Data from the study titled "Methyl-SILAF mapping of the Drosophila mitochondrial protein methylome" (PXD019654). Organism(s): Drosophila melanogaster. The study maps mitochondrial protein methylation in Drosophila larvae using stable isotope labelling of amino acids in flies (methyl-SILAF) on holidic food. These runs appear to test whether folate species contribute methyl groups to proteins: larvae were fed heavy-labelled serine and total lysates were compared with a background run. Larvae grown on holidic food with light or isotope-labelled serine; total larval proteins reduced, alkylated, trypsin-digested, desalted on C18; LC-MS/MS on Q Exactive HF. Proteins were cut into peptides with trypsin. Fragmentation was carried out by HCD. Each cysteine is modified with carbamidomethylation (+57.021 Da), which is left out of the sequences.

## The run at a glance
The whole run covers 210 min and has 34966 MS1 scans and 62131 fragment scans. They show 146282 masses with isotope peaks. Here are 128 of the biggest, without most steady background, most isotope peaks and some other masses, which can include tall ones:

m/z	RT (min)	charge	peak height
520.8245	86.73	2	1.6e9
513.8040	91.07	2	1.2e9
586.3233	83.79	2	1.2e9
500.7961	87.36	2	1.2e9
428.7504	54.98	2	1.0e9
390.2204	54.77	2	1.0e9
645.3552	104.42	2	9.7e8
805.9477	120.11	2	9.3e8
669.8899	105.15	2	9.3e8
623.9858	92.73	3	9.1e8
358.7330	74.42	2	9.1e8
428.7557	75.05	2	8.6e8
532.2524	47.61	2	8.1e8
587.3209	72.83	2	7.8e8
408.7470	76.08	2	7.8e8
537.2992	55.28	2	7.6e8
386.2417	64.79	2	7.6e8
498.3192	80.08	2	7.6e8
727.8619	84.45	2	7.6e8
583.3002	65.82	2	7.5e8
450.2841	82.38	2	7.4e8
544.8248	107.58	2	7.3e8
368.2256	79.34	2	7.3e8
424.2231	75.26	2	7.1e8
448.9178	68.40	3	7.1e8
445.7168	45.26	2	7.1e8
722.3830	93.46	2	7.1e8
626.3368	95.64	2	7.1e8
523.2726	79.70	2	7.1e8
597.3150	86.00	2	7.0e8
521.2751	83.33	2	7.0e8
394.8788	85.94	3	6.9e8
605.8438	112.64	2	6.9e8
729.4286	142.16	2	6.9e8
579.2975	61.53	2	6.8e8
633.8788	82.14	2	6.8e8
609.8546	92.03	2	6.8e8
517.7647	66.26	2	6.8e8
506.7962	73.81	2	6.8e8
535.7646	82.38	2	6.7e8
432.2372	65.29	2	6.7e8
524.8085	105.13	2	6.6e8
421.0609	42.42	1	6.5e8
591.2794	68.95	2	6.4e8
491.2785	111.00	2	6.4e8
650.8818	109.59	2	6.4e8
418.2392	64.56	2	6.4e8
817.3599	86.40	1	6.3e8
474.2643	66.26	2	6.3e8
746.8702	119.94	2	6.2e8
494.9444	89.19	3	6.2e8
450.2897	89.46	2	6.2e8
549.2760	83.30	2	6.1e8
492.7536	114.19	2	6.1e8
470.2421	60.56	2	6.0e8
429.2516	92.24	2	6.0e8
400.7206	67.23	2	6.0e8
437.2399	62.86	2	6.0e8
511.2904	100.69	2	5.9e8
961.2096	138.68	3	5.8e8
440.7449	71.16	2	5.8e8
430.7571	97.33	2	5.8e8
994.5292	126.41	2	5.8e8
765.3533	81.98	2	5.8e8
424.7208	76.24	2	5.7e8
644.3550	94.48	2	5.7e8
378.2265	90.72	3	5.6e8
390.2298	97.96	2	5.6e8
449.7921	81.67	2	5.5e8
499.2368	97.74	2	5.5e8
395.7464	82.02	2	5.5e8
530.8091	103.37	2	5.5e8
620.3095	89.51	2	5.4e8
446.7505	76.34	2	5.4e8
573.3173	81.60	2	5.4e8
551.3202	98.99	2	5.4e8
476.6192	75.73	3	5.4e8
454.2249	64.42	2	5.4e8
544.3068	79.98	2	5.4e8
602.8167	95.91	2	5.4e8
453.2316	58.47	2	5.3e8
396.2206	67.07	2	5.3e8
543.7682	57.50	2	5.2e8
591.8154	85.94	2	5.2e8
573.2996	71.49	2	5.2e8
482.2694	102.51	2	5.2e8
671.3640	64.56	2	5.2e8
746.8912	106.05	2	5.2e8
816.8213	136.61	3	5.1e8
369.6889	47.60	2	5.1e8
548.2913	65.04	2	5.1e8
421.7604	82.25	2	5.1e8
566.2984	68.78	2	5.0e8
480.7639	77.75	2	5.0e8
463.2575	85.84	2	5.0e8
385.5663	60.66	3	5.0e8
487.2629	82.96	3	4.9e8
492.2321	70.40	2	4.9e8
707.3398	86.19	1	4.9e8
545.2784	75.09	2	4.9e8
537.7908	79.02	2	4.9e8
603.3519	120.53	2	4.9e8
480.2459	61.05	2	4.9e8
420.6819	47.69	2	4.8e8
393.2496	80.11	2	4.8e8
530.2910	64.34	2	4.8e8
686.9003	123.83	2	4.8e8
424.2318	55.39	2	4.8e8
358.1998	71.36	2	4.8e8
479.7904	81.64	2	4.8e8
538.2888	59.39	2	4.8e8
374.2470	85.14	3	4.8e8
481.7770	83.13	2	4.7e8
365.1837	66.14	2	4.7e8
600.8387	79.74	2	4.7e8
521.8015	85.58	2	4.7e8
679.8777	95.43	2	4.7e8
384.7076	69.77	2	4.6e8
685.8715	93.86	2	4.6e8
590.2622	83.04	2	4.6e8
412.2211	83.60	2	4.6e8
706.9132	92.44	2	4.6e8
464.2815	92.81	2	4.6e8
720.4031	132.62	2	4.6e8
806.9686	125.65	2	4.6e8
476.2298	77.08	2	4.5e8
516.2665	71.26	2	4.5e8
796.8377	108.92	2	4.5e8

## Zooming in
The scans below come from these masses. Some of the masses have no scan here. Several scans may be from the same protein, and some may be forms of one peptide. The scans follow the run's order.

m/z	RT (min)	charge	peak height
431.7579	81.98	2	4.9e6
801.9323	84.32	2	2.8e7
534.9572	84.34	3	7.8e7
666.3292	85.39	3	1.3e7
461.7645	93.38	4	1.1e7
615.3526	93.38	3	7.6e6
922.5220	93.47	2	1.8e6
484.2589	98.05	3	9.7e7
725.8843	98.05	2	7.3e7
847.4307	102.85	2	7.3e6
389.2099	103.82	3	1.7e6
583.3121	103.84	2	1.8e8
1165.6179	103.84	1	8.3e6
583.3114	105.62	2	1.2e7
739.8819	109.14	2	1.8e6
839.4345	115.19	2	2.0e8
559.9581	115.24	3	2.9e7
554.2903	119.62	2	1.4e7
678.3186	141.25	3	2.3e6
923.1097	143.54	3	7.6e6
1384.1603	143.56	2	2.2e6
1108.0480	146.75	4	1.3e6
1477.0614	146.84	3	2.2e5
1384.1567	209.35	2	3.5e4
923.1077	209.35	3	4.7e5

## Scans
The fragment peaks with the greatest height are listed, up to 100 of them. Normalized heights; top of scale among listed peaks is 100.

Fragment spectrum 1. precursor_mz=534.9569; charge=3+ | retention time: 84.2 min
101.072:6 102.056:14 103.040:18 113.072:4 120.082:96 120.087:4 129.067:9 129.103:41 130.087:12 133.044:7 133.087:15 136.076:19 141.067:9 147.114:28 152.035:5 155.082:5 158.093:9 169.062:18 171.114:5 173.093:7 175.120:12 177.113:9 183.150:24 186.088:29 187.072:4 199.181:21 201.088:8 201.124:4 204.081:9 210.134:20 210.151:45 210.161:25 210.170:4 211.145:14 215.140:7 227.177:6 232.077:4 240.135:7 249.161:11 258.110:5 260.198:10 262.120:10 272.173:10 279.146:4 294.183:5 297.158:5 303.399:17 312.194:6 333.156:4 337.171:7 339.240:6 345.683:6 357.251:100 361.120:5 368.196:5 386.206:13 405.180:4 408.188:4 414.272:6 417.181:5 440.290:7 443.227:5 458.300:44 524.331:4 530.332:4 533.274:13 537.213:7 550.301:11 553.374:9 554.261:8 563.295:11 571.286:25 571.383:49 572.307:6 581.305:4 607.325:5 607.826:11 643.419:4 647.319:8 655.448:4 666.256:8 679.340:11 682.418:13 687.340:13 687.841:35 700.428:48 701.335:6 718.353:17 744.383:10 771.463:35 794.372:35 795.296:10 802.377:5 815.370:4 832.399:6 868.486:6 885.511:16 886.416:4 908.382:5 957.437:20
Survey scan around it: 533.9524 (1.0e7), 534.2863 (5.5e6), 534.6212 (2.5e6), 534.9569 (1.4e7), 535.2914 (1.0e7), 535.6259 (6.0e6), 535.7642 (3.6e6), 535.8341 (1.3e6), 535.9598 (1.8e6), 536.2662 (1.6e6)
Annotated peaks: y1 +K at 147.114; y2 +I at 260.198; y3 +P at 357.251; y4 +T at 458.300; y5 +I at 571.383; y6 +E at 700.428; y7 +A at 771.463; y8 +N at 885.511; b2 +GQ at 186.088; b4 +KE at 443.227; b6 +GA at 571.286; b7 +F at 718.353; b8 +N at 832.399; y1-H2O at 129.103; y1-NH3 at 130.087; y3-H2O at 339.240; y4-H2O at 440.290; y5-H2O at 553.374; y6-H2O at 682.418; y8-NH3 at 868.486; y11-NH3^2+ at 572.307; b2-NH3 at 169.062; b3-NH3 at 297.158; b6-NH3 at 554.261; b7-NH3 at 701.335; b8-NH3 at 815.370; b8-NH3^2+ at 408.188; b9-NH3 at 886.416; a2 at 158.093; int GA at 129.067; int AE-CO at 173.093; int PI-CO at 183.150; int EG at 187.072; int AE at 201.088; int PI at 211.145; int IT at 215.140; int EGA at 258.110; int FN at 262.120; int ITP-H2O at 294.183; int ITP at 312.194; int AFN at 333.156; int QKE-H2O at 368.196; int QKE at 386.206; int EGAF at 405.180; imm Q at 101.072; imm E at 102.056; imm F at 120.082
Top candidate: GQKEGAFNAEITPIK [99%]
Protein: HL08109p (Acaa, Q9VL70)
Probably co-isolated: IYDEFVER, charge 2, m/z 535.76; its peaks: y1 at 175.120; y4 at 550.301; y5 at 679.340; y6 at 794.372; y7 at 957.437

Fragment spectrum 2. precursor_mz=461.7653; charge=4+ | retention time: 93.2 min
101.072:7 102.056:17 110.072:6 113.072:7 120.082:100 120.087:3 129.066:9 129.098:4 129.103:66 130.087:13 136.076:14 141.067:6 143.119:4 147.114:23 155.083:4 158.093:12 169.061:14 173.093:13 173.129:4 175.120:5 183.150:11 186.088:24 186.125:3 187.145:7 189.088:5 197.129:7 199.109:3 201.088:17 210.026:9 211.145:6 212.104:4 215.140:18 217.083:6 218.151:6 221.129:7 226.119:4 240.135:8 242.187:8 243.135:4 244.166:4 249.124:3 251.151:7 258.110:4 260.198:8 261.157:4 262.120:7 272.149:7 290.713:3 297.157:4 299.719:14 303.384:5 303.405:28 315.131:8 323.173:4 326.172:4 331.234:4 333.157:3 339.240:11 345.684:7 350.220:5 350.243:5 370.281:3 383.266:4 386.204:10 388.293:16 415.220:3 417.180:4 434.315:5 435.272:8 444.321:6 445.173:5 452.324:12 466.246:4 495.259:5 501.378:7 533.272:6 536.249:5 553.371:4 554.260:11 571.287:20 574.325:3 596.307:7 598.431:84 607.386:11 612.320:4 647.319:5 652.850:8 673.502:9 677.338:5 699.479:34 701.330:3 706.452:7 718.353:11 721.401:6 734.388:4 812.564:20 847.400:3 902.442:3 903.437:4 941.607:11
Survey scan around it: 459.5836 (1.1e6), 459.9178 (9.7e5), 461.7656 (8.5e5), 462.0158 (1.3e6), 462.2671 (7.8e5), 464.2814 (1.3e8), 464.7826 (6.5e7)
Against scan 1, this peptide measures about 241.18 Da heavier. The peaks in common include that scan's b2, b6, b7, y1 and y2. Shifted by that mass: that scan's y3 to 598.431 (y5 here), y4 to 699.479 (y6 here), y5 to 812.564 (y7 here), y6 to 941.607 (y8 here).
Annotated peaks: y1 +K at 147.114; y2 +L at 260.198; y3 +K at 388.293; y4 +I at 501.378; y5 +P at 598.431; y5^2+ at 299.719; y6 +T at 699.479; y6^2+ at 350.243; y7 +I at 812.564; y8 +E at 941.607; b2 +GQ at 186.088; b6 at 571.287; b7 +F at 718.353; b9 +NA at 903.437; y1-H2O at 129.103; y1-NH3 at 130.087; y2-H2O at 242.187; y3-H2O at 370.281; b2-NH3 at 169.061; b3-NH3 at 297.157; b6-NH3 at 554.260; b7-NH3 at 701.330; a2 at 158.093; int GA at 129.066; int AE-CO at 173.093; int PI-CO at 183.150; int IT-CO at 187.145; int IT-H2O at 197.129; int TP at 199.109; int AE at 201.088; int PI at 211.145; int IT at 215.140; int EI at 243.135; int EGA at 258.110; int FN at 262.120; int NAE at 315.131; int AFN at 333.157; int PIK at 339.240; int QKE at 386.204; int AEIT at 415.220; int PIKL at 452.324; imm Q at 101.072; imm E at 102.056; imm F at 120.082
Top candidate: GQKEGAFNAEITPIKLK [99%]
Protein: HL08109p (Acaa, Q9VL70)
Probably co-isolated: LHVFDISKPACDGLAAK, charge 4, m/z 461.25; its peaks: y2 at 218.151; b2 at 251.151; b3 at 350.220; y6 at 574.325; b5 at 612.320; y9 at 902.442

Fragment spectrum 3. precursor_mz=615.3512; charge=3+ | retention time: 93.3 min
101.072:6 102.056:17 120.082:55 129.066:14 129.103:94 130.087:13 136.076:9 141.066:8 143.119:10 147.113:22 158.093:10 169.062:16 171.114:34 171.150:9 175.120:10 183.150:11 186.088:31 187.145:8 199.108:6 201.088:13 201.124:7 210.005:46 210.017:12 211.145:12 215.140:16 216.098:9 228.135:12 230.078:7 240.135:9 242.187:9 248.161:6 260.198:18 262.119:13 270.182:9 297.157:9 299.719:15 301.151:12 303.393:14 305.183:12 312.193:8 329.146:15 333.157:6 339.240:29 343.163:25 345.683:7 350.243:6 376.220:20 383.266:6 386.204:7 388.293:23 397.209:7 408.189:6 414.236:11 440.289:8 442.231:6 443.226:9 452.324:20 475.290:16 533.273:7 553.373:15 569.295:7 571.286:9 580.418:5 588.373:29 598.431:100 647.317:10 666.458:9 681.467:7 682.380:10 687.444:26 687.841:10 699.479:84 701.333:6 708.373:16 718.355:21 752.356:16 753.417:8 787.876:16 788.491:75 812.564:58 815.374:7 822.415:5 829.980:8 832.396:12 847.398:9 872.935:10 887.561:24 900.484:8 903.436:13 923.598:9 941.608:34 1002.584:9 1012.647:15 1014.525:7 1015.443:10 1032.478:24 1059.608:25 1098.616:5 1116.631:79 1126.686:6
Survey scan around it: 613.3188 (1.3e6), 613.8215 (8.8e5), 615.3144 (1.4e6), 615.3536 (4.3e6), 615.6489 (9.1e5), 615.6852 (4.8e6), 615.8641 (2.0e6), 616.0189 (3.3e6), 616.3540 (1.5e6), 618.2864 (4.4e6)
Same neutral mass as scan 2, at another charge and at about the same time. The peaks in common include scan 2's y2, y3, y5, y5^2+, y6, y6^2+, y7 and y8.
Annotated peaks: y1 +K at 147.113; y2 +L at 260.198; y3 +K at 388.293; y5 +PI at 598.431; y5^2+ at 299.719; y6 +T at 699.479; y6^2+ at 350.243; y7 +I at 812.564; y8 +E at 941.608; y9 +A at 1012.647; y10 +N at 1126.686; y15^2+ at 829.980; b2 +GQ at 186.088; b4 +KE at 443.226; b6 +GA at 571.286; b7 +F at 718.355; b8 +N at 832.396; b9 +A at 903.436; b10 +E at 1032.478; y1-H2O at 129.103; y1-NH3 at 130.087; y2-H2O at 242.187; y6-H2O at 681.467; y8-H2O at 923.598; b2-NH3 at 169.062; b3-NH3 at 297.157; b7-NH3 at 701.333; b8-NH3 at 815.374; b8-NH3^2+ at 408.189; b10-NH3 at 1015.443; a2 at 158.093; int ITP at 312.193; int AFN at 333.157; int PIK at 339.240; int QKE at 386.204; int TPIK at 440.289; int PIKL at 452.324; imm Q at 101.072; imm E at 102.056; imm F at 120.082
Top candidate: GQKEGAFNAEITPIKLK [99%]
Protein: HL08109p (Acaa, Q9VL70)
Probably co-isolated: IGGDVTVLVAGTK, charge 2, m/z 615.36; its peaks: b2 at 171.114; b3 at 228.135; y2 at 248.161; y3 at 305.183; b4 at 343.163; y4 at 376.220; b5 at 442.231; y5 at 475.290; y6 at 588.373; y7 at 687.444; y8 at 788.491; y9 at 887.561; y10 at 1002.584; y11 at 1059.608; y12 at 1116.631

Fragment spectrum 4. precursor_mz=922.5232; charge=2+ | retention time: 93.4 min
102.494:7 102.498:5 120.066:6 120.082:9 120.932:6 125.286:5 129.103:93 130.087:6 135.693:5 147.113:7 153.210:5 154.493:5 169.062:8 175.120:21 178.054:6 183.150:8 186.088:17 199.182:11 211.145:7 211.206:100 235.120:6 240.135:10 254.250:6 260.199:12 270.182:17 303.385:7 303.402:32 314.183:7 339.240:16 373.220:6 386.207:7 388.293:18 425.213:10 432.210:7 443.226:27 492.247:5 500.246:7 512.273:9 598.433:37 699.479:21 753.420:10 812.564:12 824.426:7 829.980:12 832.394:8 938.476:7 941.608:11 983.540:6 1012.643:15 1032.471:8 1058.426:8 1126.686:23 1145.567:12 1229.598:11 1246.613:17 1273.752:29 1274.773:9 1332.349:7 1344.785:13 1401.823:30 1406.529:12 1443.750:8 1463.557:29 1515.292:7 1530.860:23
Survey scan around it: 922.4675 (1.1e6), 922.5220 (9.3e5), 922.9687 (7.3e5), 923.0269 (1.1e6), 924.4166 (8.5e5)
The same neutral mass as scan 3, at another charge and at about the same time. Recurring here: scan 3's y3, y5, y6, y7, y8, y9, y10 and y15^2+.
Annotated peaks: y1 +K at 147.113; y2 +L at 260.199; y3 +K at 388.293; y5 +PI at 598.433; y6 +T at 699.479; y7 +I at 812.564; y8 +E at 941.608; y9 +A at 1012.643; y10 +N at 1126.686; y11 +F at 1273.752; y12 +A at 1344.785; y13 +G at 1401.823; y14 +E at 1530.860; y15^2+ +K at 829.980; b2 +GQ at 186.088; b3 +K at 314.183; b4 +E at 443.226; b5 +G at 500.246; b8 +AFN at 832.394; b10 +AE at 1032.471; b11 +I at 1145.567; b12 +T at 1246.613; y1-H2O at 129.103; y1-NH3 at 130.087; b2-NH3 at 169.062; b4-H2O at 425.213; int PI-CO at 183.150; int PI at 211.145; int PIK at 339.240; int QKE at 386.207; imm F at 120.082
Top candidate: GQKEGAFNAEITPIKLK [99%]
Protein: HL08109p (Acaa, Q9VL70)
Probably co-isolated: VGLIGSCTNSSYEDMGR, charge 2, m/z 923.41; its peaks: y1 at 175.120; b3 at 270.182; y9 at 1058.426; y12 at 1406.529; y13 at 1463.557

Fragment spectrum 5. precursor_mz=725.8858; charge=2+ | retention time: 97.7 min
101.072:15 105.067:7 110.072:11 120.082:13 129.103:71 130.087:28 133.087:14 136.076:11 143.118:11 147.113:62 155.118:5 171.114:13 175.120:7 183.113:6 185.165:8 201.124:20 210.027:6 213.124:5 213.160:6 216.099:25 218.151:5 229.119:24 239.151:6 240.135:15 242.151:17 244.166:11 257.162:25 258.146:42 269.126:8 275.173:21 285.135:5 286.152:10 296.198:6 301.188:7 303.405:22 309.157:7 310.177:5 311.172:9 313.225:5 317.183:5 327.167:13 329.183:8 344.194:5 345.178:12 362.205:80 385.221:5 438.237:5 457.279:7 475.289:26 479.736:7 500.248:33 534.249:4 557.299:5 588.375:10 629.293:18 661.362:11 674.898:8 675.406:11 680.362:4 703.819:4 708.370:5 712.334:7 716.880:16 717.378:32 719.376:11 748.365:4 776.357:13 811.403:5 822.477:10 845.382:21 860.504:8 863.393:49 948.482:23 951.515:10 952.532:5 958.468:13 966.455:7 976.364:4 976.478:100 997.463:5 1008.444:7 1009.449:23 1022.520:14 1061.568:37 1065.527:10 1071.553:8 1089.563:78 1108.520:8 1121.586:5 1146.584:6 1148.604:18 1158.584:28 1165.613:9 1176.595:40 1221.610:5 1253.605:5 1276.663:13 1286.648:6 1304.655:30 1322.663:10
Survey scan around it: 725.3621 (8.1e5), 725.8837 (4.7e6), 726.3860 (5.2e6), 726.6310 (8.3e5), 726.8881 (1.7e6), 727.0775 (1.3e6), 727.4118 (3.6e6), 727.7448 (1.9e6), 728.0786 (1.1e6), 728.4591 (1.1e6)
Annotated peaks: y1 +K at 147.113; y2 +Q at 275.173; y3 +S at 362.205; y4 +L at 475.289; y5 +L at 588.375; y6 +S at 675.406; y7 +F at 822.477; y8 +E at 951.515; y10 +VD at 1165.613; y11^2+ +R at 661.362; b2 +ER at 286.152; b3 +V at 385.221; b4 +D at 500.248; b5 +E at 629.293; b6 +F at 776.357; b7 +S at 863.393; b8 +L at 976.478; b9 +L at 1089.563; b10 +S at 1176.595; b11 +Q at 1304.655; y1-H2O at 129.103; y1-NH3 at 130.087; y2-H2O at 257.162; y2-NH3 at 258.146; y3-H2O at 344.194; y3-NH3 at 345.178; y4-H2O at 457.279; b2-NH3 at 269.126; b7-H2O at 845.382; b8-H2O at 958.468; b8-H2O^2+ at 479.736; b9-H2O at 1071.553; b10-H2O at 1158.584; b11-H2O at 1286.648; a6 at 748.365; a8 at 948.482; a9 at 1061.568; a10 at 1148.604; a11 at 1276.663; prec-H2O^2+ at 716.880; int SL-H2O at 183.113; int SL at 201.124; int SQ at 216.099; int LSQ-H2O at 311.172; int LSQ at 329.183; imm Q at 101.072; imm F at 120.082
Top candidate: ERVDEFSLLSQK [99%]
Protein: HL08109p (Acaa, Q9VL70)

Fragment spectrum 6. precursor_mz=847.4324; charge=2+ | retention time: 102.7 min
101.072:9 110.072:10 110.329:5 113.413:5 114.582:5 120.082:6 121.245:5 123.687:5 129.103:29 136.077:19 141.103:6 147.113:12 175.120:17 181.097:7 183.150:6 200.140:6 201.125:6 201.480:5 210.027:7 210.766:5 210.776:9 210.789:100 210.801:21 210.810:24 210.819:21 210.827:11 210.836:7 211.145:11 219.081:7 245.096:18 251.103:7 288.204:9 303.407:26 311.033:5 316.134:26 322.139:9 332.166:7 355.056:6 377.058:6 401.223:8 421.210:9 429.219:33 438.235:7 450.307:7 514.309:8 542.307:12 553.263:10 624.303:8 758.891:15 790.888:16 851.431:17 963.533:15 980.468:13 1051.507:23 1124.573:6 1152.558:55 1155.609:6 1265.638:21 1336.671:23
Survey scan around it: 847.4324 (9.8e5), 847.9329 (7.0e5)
Annotated peaks: y1 +K at 147.113; y3 +QY at 438.235; y4 +D at 553.263; y5 +A at 624.303; y7 +NL at 851.431; y8 +E at 980.468; y9 +A at 1051.507; y10 +T at 1152.558; y11 +L at 1265.638; y12 +A at 1336.671; y14^2+ +PM(+15.99) at 790.888; b2 +LP at 211.145; b4 +M(+15.99)A at 429.219; b5 +L at 542.307; y1-H2O at 129.103; y3-NH3 at 421.210; y14-CH4SO^2+ at 758.891; b11-NH3 at 1124.573; a2 at 183.150; a4 at 401.223; a5 at 514.309; int PM(+15.99)A at 316.134; int M(+15.99)AL at 332.166; imm Q at 101.072; imm Y at 136.077
Top candidate: LPM(+15.99)ALTAENLADQYK [99%]
Protein: HL08109p (Acaa, Q9VL70)

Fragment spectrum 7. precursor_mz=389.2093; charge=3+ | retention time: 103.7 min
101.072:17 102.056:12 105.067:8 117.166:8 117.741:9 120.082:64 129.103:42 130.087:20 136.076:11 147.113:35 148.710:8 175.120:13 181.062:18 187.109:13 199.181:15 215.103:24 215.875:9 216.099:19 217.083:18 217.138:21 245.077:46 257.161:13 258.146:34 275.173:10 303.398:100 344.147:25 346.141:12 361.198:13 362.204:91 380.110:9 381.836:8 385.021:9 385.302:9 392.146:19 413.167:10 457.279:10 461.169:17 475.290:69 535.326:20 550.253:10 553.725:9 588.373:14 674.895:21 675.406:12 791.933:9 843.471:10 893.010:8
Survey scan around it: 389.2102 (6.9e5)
Compared with scan 5, this peptide measures about 285.15 Da lighter. The peaks in common include that scan's y1, y2, y3, y4, y5 and y6. Shifted by that mass: that scan's b4 to 215.103 (b2 here), b5 to 344.147 (b3 here).
Annotated peaks: y1 +K at 147.113; y2 +Q at 275.173; y3 +S at 362.204; y4 +L at 475.290; y5 +L at 588.373; y6 +S at 675.406; b2 +VD at 215.103; b3 +E at 344.147; y1-H2O at 129.103; y1-NH3 at 130.087; y2-H2O at 257.161; y2-NH3 at 258.146; y4-H2O at 457.279; a2 at 187.109; int SQ at 216.099; int DE-CO at 217.083; int DE at 245.077; int DEF at 392.146; imm Q at 101.072; imm E at 102.056; imm F at 120.082
Top candidate: VDEFSLLSQK [99%]
Protein: HL08109p (Acaa, Q9VL70)

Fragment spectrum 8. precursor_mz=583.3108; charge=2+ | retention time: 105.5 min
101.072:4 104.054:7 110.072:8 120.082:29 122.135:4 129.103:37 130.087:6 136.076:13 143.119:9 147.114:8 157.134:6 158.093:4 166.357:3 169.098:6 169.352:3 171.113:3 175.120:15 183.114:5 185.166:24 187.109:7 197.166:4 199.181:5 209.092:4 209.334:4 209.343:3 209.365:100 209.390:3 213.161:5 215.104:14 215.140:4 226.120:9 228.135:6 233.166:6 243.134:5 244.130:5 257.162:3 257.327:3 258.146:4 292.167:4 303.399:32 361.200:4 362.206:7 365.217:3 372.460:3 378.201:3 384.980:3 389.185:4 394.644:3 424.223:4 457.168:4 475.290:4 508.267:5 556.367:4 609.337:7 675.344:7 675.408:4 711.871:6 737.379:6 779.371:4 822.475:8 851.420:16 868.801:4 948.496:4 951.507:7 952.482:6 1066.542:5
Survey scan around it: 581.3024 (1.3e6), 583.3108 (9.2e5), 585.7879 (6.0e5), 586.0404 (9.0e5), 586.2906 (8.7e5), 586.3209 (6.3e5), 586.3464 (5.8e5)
The same neutral mass as scan 7, at another charge, but 2 min later. The peaks in common include scan 7's b2, y1, y3, y4 and y6.
Annotated peaks: y1 +K at 147.114; y3 +SQ at 362.206; y4 +L at 475.290; y6 +SL at 675.408; y7 +F at 822.475; y9 +DE at 1066.542; b2 +VD at 215.104; y1-H2O at 129.103; y1-NH3 at 130.087; y2-H2O at 257.162; y2-NH3 at 258.146; a2 at 187.109; imm Q at 101.072; imm F at 120.082
Top candidate: VDEFSLLSQK [99%]
Protein: HL08109p (Acaa, Q9VL70)

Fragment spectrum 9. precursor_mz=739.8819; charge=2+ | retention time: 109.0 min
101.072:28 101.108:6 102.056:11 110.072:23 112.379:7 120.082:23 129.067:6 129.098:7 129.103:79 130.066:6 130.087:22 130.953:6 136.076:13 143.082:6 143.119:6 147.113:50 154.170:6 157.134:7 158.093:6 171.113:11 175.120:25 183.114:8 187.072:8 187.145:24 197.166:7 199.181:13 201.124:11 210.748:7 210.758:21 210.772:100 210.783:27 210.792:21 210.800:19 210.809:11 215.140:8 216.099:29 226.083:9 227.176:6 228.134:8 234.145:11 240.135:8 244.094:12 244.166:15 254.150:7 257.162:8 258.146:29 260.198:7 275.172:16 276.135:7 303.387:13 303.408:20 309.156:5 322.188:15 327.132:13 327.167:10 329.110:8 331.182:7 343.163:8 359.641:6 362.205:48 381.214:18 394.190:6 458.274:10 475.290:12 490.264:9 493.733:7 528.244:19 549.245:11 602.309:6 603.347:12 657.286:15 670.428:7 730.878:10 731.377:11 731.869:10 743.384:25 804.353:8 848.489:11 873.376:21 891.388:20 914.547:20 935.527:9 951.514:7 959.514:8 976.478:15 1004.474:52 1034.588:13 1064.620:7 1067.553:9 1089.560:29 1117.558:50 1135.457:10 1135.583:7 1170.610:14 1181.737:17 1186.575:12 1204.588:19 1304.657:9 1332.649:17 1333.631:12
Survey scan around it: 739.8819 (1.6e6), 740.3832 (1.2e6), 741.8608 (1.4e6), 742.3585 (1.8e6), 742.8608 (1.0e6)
Annotated peaks: y1 +K at 147.113; y2 +Q at 275.172; y3 +S at 362.205; y4 +L at 475.290; y8 at 951.514; b4 at 528.244; b5 +E at 657.286; b6 +F at 804.353; b7 +S at 891.388; b8 +L at 1004.474; b9 +L at 1117.558; b10 +S at 1204.588; b11 +Q at 1332.649; y1-H2O at 129.103; y1-NH3 at 130.087; y2-H2O at 257.162; y2-NH3 at 258.146; b7-H2O at 873.376; b8-H2O^2+ at 493.733; b10-H2O at 1186.575; a8 at 976.478; a9 at 1089.560; a11 at 1304.657; prec-H2O^2+ at 730.878; imm Q at 101.072; imm K at 101.108; imm E at 102.056; imm F at 120.082; prec-H2O^2+ iso1 at 731.377
Top candidate: (+27.99)-ERVDEFSLLSQK [40%] or none of these [60%]
Protein: HL08109p (Acaa, Q9VL70), if the peptide is right

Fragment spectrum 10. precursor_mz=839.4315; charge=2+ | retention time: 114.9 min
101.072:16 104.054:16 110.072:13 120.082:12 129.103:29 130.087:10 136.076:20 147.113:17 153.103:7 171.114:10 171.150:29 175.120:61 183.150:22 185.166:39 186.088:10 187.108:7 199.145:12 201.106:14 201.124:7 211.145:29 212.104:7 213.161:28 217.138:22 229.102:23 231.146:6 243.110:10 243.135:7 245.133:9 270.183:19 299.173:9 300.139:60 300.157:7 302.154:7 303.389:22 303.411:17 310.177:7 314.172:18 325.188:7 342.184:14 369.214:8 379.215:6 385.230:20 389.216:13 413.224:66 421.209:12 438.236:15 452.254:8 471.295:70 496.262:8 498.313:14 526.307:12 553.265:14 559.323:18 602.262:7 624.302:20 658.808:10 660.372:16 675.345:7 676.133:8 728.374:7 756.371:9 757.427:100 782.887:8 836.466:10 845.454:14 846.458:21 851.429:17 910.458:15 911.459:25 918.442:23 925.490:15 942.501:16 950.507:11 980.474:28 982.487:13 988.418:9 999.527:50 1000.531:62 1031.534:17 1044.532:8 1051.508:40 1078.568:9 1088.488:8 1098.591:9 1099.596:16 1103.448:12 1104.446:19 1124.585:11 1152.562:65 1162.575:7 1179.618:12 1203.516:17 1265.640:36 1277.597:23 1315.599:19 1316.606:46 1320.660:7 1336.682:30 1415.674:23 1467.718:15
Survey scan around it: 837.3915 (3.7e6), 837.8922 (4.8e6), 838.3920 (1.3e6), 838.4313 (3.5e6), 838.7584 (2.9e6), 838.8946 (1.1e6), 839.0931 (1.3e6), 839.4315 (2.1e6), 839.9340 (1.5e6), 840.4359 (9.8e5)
Against scan 6, the neutral mass is about 16.00 Da lighter. The peaks in common include that scan's y4, y5, y7, y8, y9, y10, y11 and y12. Shifted by that mass, divided by the ion's charge: scan 6's b4 to 413.224, b5 to 526.307, y14^2+ to 782.887.
Annotated peaks: y1 +K at 147.113; y2 +Y at 310.177; y3 +Q at 438.236; y4 +D at 553.265; y5 +A at 624.302; y7 +NL at 851.429; y8 +E at 980.474; y9 +A at 1051.508; y10 +T at 1152.562; y11 +L at 1265.640; y12 +A at 1336.682; y13 +M at 1467.718; y14^2+ +P at 782.887; b2 +LP at 211.145; b3 +M at 342.184; b4 +A at 413.224; b5 +L at 526.307; y1-H2O at 129.103; y1-NH3 at 130.087; y3-NH3 at 421.209; a2 at 183.150; a4 at 385.230; a5 at 498.313; int NLA at 299.173; int PMA at 300.139; int LAD at 300.157; imm Q at 101.072; imm M at 104.054; imm Y at 136.076
Top candidate: LPMALTAENLADQYK [99%]
Protein: HL08109p (Acaa, Q9VL70)

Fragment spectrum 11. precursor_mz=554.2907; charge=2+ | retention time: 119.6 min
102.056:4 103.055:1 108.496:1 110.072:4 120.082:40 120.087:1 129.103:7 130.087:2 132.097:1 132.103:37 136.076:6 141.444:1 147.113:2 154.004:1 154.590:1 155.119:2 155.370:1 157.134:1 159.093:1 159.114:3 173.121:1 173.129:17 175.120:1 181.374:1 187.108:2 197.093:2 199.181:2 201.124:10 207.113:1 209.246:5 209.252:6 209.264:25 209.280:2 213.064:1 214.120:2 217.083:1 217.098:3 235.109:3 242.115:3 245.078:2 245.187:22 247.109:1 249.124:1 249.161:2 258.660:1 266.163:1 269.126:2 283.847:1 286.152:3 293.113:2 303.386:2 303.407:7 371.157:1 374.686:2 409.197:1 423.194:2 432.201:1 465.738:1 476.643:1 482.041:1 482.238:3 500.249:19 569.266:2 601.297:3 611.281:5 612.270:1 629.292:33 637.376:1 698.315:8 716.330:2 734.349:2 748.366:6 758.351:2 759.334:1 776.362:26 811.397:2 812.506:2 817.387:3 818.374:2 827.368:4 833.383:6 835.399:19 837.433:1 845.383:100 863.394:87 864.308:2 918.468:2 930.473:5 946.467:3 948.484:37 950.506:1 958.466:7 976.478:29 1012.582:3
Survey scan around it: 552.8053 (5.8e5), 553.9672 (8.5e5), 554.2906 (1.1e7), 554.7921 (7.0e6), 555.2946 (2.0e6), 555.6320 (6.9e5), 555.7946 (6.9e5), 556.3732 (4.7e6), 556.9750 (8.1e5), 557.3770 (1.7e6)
Against scan 5, the neutral mass is about 343.19 Da lighter. The peaks in common include that scan's b2, b4, b5, b6, b7 and b8. Moved by the same mass: scan 5's y4 to 132.103 (y1 here), y5 to 245.187 (y2 here).
Annotated peaks: y1 +L at 132.103; y2 +L at 245.187; b2 +ER at 286.152; b4 +VD at 500.249; b5 +E at 629.292; b6 +F at 776.362; b7 +S at 863.394; b7^2+ at 432.201; b8 +L at 976.478; b2-NH3 at 269.126; b4-H2O at 482.238; b4-NH3^2+ at 242.115; b5-H2O at 611.281; b5-NH3 at 612.270; b6-H2O at 758.351; b6-NH3 at 759.334; b7-H2O at 845.383; b7-H2O^2+ at 423.194; b8-H2O at 958.466; a1 at 102.056; a5 at 601.297; a6 at 748.366; a7 at 835.399; a8 at 948.484; int SL-CO at 173.129; int SL at 201.124; int FS-CO at 207.113; int DE-CO at 217.083; int FS-H2O at 217.098; int FS at 235.109; int DE at 245.078; imm F at 120.082
Top candidate: ERVDEFSLL [99%]
Protein: HL08109p (Acaa, Q9VL70)

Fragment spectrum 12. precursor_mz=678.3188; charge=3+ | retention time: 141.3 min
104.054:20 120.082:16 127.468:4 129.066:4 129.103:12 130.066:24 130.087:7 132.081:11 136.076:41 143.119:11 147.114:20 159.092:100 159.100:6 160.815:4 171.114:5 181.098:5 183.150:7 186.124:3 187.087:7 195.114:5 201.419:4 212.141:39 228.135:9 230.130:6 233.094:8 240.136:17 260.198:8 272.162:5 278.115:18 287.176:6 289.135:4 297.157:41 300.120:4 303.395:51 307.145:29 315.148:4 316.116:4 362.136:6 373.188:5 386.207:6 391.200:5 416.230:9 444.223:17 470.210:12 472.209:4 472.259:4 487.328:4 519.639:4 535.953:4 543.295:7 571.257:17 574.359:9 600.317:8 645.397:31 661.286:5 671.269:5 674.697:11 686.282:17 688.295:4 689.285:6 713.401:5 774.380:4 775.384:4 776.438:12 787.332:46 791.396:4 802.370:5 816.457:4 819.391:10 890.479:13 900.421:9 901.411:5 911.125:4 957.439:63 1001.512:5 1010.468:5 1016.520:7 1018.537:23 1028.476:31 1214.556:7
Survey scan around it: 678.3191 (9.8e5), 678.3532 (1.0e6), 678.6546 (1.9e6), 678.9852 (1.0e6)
Annotated peaks: y1 +K at 147.114; y2 +C at 307.145; y3 +Y at 470.210; y4 +T at 571.257; y5 +D at 686.282; y6 +T at 787.332; y7 +L at 900.421; y8 +G at 957.439; y9 +A at 1028.476; y10 +W at 1214.556; b2 +YN at 278.115; b3 +L at 391.200; b7 at 819.391; y1-H2O at 129.103; y1-NH3 at 130.087; y2-H2O at 289.135; y9-H2O at 1010.468; b3-H2O at 373.188; b6-H2O at 688.295; b6-NH3 at 689.285; b7-NH3 at 802.370; a7 at 791.396; int AG at 129.066; int GL-CO at 143.119; int GL at 171.114; int NL at 228.135; int GLT at 272.162; int WAG at 315.148; int EDA at 316.116; int NLED at 472.209; imm Y at 136.076; imm W at 159.092
Top candidate: YNLEDALWAGLTDTYCK [99%]
Protein: HL08109p (Acaa, Q9VL70)

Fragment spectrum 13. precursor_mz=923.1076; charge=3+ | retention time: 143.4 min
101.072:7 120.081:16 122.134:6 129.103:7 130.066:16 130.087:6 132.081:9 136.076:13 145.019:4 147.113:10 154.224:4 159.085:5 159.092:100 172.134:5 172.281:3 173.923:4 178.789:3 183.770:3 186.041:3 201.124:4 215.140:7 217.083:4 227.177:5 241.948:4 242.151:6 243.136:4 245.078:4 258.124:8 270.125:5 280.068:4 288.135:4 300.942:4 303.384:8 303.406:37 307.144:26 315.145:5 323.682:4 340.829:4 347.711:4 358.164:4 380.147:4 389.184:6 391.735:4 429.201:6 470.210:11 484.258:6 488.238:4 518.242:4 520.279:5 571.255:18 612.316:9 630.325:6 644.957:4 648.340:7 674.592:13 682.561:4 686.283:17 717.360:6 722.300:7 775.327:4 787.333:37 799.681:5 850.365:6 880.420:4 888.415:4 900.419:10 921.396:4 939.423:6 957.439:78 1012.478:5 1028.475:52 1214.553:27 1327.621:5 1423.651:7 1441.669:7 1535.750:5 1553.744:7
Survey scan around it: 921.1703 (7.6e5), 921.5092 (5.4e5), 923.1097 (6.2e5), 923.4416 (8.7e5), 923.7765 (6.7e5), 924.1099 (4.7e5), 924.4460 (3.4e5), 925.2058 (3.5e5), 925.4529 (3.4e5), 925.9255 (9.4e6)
Against scan 12, this peptide measures about 734.37 Da heavier. Shared peaks include that scan's y3, y4, y5, y6, y7, y8, y9 and y10. Moved by the same mass: scan 12's b2 to 1012.478 (b10 here), b7 to 1553.744 (b15 here).
Annotated peaks: y1 +K at 147.113; y2 +C at 307.144; y3 +Y at 470.210; y4 +T at 571.255; y5 +D at 686.283; y6 +T at 787.333; y7 +L at 900.419; y8 +G at 957.439; y9 +A at 1028.475; y10 +W at 1214.553; b5 at 520.279; b7 +GA at 648.340; b10 +SYN at 1012.478; b15 at 1553.744; y1-H2O at 129.103; y1-NH3 at 130.087; y8-H2O at 939.423; b3-H2O at 288.135; b4-H2O at 389.184; b7-H2O at 630.325; b8-H2O at 717.360; b9-H2O at 880.420; b14-NH3 at 1423.651; b15-H2O at 1535.750; int TL at 215.140; int TD at 217.083; int LGA at 242.151; int LE at 243.136; int ED at 245.078; int WA at 258.124; int WAG at 315.145; int LED at 358.164; int DTY at 380.147; int LEDA at 429.201; imm F at 120.081; imm Y at 136.076; imm W at 159.092
Top candidate: FGTTLGASYNLEDALWAGLTDTYCK [99%]
Protein: HL08109p (Acaa, Q9VL70)

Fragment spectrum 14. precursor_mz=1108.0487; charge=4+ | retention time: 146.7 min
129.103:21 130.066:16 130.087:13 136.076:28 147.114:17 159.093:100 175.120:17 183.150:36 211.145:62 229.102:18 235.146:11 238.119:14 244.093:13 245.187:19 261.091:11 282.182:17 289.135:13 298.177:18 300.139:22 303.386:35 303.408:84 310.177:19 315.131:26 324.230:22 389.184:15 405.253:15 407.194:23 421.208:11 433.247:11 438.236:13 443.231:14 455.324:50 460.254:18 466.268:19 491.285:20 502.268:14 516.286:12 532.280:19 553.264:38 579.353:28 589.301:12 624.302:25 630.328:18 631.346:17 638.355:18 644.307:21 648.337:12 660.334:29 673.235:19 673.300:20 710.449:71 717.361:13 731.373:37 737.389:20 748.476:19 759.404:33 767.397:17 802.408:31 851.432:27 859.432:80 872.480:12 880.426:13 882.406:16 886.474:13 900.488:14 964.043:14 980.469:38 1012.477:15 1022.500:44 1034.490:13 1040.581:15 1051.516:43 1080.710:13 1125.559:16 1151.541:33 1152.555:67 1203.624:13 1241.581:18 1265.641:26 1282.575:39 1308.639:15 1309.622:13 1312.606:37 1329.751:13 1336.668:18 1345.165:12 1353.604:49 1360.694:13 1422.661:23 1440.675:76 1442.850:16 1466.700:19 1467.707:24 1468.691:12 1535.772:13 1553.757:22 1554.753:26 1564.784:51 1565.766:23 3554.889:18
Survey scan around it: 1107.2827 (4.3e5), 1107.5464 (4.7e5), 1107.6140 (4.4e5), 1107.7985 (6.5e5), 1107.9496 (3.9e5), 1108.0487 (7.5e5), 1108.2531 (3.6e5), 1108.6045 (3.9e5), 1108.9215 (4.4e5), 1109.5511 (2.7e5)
Annotated peaks: y1 +K at 147.114; y2 +Y at 310.177; y3 +Q at 438.236; y4 +D at 553.264; y5 +A at 624.302; y6 +L at 737.389; y7 +N at 851.432; y8 +E at 980.469; y9 +A at 1051.516; y10 +T at 1152.555; y11 +L at 1265.641; y12 +A at 1336.668; y13 +M at 1467.707; y14 +P at 1564.784; y23^2+ at 1308.639; b4 at 407.194; b7 +LGA at 648.337; b10 +SYN at 1012.477; b11 +L at 1125.559; b14 +EDA at 1440.675; b15 +L at 1553.757; y1-H2O at 129.103; y1-NH3 at 130.087; y3-NH3 at 421.208; y9-NH3 at 1034.490; y12-NH3^2+ at 660.334; b4-H2O at 389.184; b5-H2O at 502.268; b7-H2O at 630.328; b8-H2O at 717.361; b9-H2O at 880.426; b14-H2O at 1422.661; int PMA at 300.139; int AEN at 315.131; imm Y at 136.076; imm W at 159.093; b15 iso1 at 1554.753
Top candidate: FGTTLGASYNLEDALWAGLTDTYCKLPMALTAENLADQYK with an M+3 precursor [99%]
Protein: HL08109p (Acaa, Q9VL70)

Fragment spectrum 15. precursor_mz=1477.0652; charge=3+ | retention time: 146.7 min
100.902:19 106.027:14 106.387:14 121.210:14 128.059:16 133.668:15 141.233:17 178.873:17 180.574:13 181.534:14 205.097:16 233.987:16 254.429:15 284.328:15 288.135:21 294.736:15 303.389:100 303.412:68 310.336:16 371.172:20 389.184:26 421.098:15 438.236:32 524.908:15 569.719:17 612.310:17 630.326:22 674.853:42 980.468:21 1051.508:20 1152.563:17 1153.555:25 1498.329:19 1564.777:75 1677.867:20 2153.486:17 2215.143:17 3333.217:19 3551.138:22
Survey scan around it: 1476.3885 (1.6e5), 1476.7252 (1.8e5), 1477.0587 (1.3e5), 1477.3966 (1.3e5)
Annotated peaks: y3 +QYK at 438.236; y8 at 980.468; y9 +A at 1051.508; y10 +T at 1152.563; y14 at 1564.777; y15 +L at 1677.867; b2 +FG at 205.097; b3-H2O at 288.135; b4-H2O at 389.184; b7-H2O at 630.326
Top candidate: FGTTLGASYNLEDALWAGLTDTYCKLPMALTAENLADQYK with an M+3 precursor [55%] or none of these [45%]
Protein: HL08109p (Acaa, Q9VL70), if the peptide is right

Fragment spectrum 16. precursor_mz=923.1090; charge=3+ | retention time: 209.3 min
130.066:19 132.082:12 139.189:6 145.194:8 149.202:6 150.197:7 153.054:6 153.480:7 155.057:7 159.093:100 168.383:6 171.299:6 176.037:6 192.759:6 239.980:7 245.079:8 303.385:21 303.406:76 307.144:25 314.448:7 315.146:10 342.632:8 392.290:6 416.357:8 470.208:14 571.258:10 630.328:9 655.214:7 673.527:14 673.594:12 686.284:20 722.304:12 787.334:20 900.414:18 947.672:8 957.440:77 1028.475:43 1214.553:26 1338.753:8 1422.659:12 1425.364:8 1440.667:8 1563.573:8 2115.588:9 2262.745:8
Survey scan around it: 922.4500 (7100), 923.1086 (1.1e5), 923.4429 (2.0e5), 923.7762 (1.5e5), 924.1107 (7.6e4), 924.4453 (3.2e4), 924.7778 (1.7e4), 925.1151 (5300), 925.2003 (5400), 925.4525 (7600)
Same precursor as scan 13, but 66 min later. The peaks in common include that scan's y3, y4, y5, y6, y7, y8, y9 and y10.
Annotated peaks: y2 +CK at 307.144; y3 +Y at 470.208; y4 +T at 571.258; y5 +D at 686.284; y6 +T at 787.334; y7 +L at 900.414; y8 +G at 957.440; y9 +A at 1028.475; y10 +W at 1214.553; b14 at 1440.667; b7-H2O at 630.328; b14-H2O at 1422.659; int ED at 245.079; int WAG at 315.146; imm W at 159.093
Top candidate: FGTTLGASYNLEDALWAGLTDTYCK [90%]
Protein: HL08109p (Acaa, Q9VL70)

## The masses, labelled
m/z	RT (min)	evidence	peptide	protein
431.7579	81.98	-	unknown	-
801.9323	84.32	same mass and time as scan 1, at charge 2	GQKEGAFNAEITPIK	Acaa
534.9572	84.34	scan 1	GQKEGAFNAEITPIK	Acaa
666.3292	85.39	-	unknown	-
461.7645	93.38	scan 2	GQKEGAFNAEITPIKLK	Acaa
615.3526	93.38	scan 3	GQKEGAFNAEITPIKLK	Acaa
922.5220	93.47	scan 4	GQKEGAFNAEITPIKLK	Acaa
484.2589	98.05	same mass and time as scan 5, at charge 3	ERVDEFSLLSQK	Acaa
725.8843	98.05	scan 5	ERVDEFSLLSQK	Acaa
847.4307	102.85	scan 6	LPM(+15.99)ALTAENLADQYK	Acaa
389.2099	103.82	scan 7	VDEFSLLSQK	Acaa
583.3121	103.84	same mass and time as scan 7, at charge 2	VDEFSLLSQK	Acaa
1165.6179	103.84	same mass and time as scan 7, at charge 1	VDEFSLLSQK	Acaa
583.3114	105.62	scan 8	VDEFSLLSQK	Acaa
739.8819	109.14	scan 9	(+27.99)-ERVDEFSLLSQK (only a guess)	Acaa, if the peptide is right
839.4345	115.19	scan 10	LPMALTAENLADQYK	Acaa
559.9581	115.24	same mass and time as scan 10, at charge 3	LPMALTAENLADQYK	Acaa
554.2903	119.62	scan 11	ERVDEFSLL	Acaa
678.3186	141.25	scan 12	YNLEDALWAGLTDTYCK	Acaa
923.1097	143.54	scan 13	FGTTLGASYNLEDALWAGLTDTYCK	Acaa
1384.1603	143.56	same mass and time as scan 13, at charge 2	FGTTLGASYNLEDALWAGLTDTYCK	Acaa
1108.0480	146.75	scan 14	FGTTLGASYNLEDALWAGLTDTYCKLPMALTAENLADQYK with an M+3 precursor	Acaa
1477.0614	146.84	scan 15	FGTTLGASYNLEDALWAGLTDTYCKLPMALTAENLADQYK with an M+3 precursor (uncertain)	Acaa, if the peptide is right
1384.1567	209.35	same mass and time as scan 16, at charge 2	FGTTLGASYNLEDALWAGLTDTYCK	Acaa
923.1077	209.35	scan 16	FGTTLGASYNLEDALWAGLTDTYCK	Acaa

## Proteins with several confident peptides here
- Scans 1, 2, 3, 4, 5, 6, 7, 8, 10, 11, 12, 13, 14 and 16: 9 peptides of HL08109p (Acaa, Q9VL70). These scans cover residues 136-175, 179-190 and 195-211 of its 398 residues. Scans 9 and 15 may belong here too.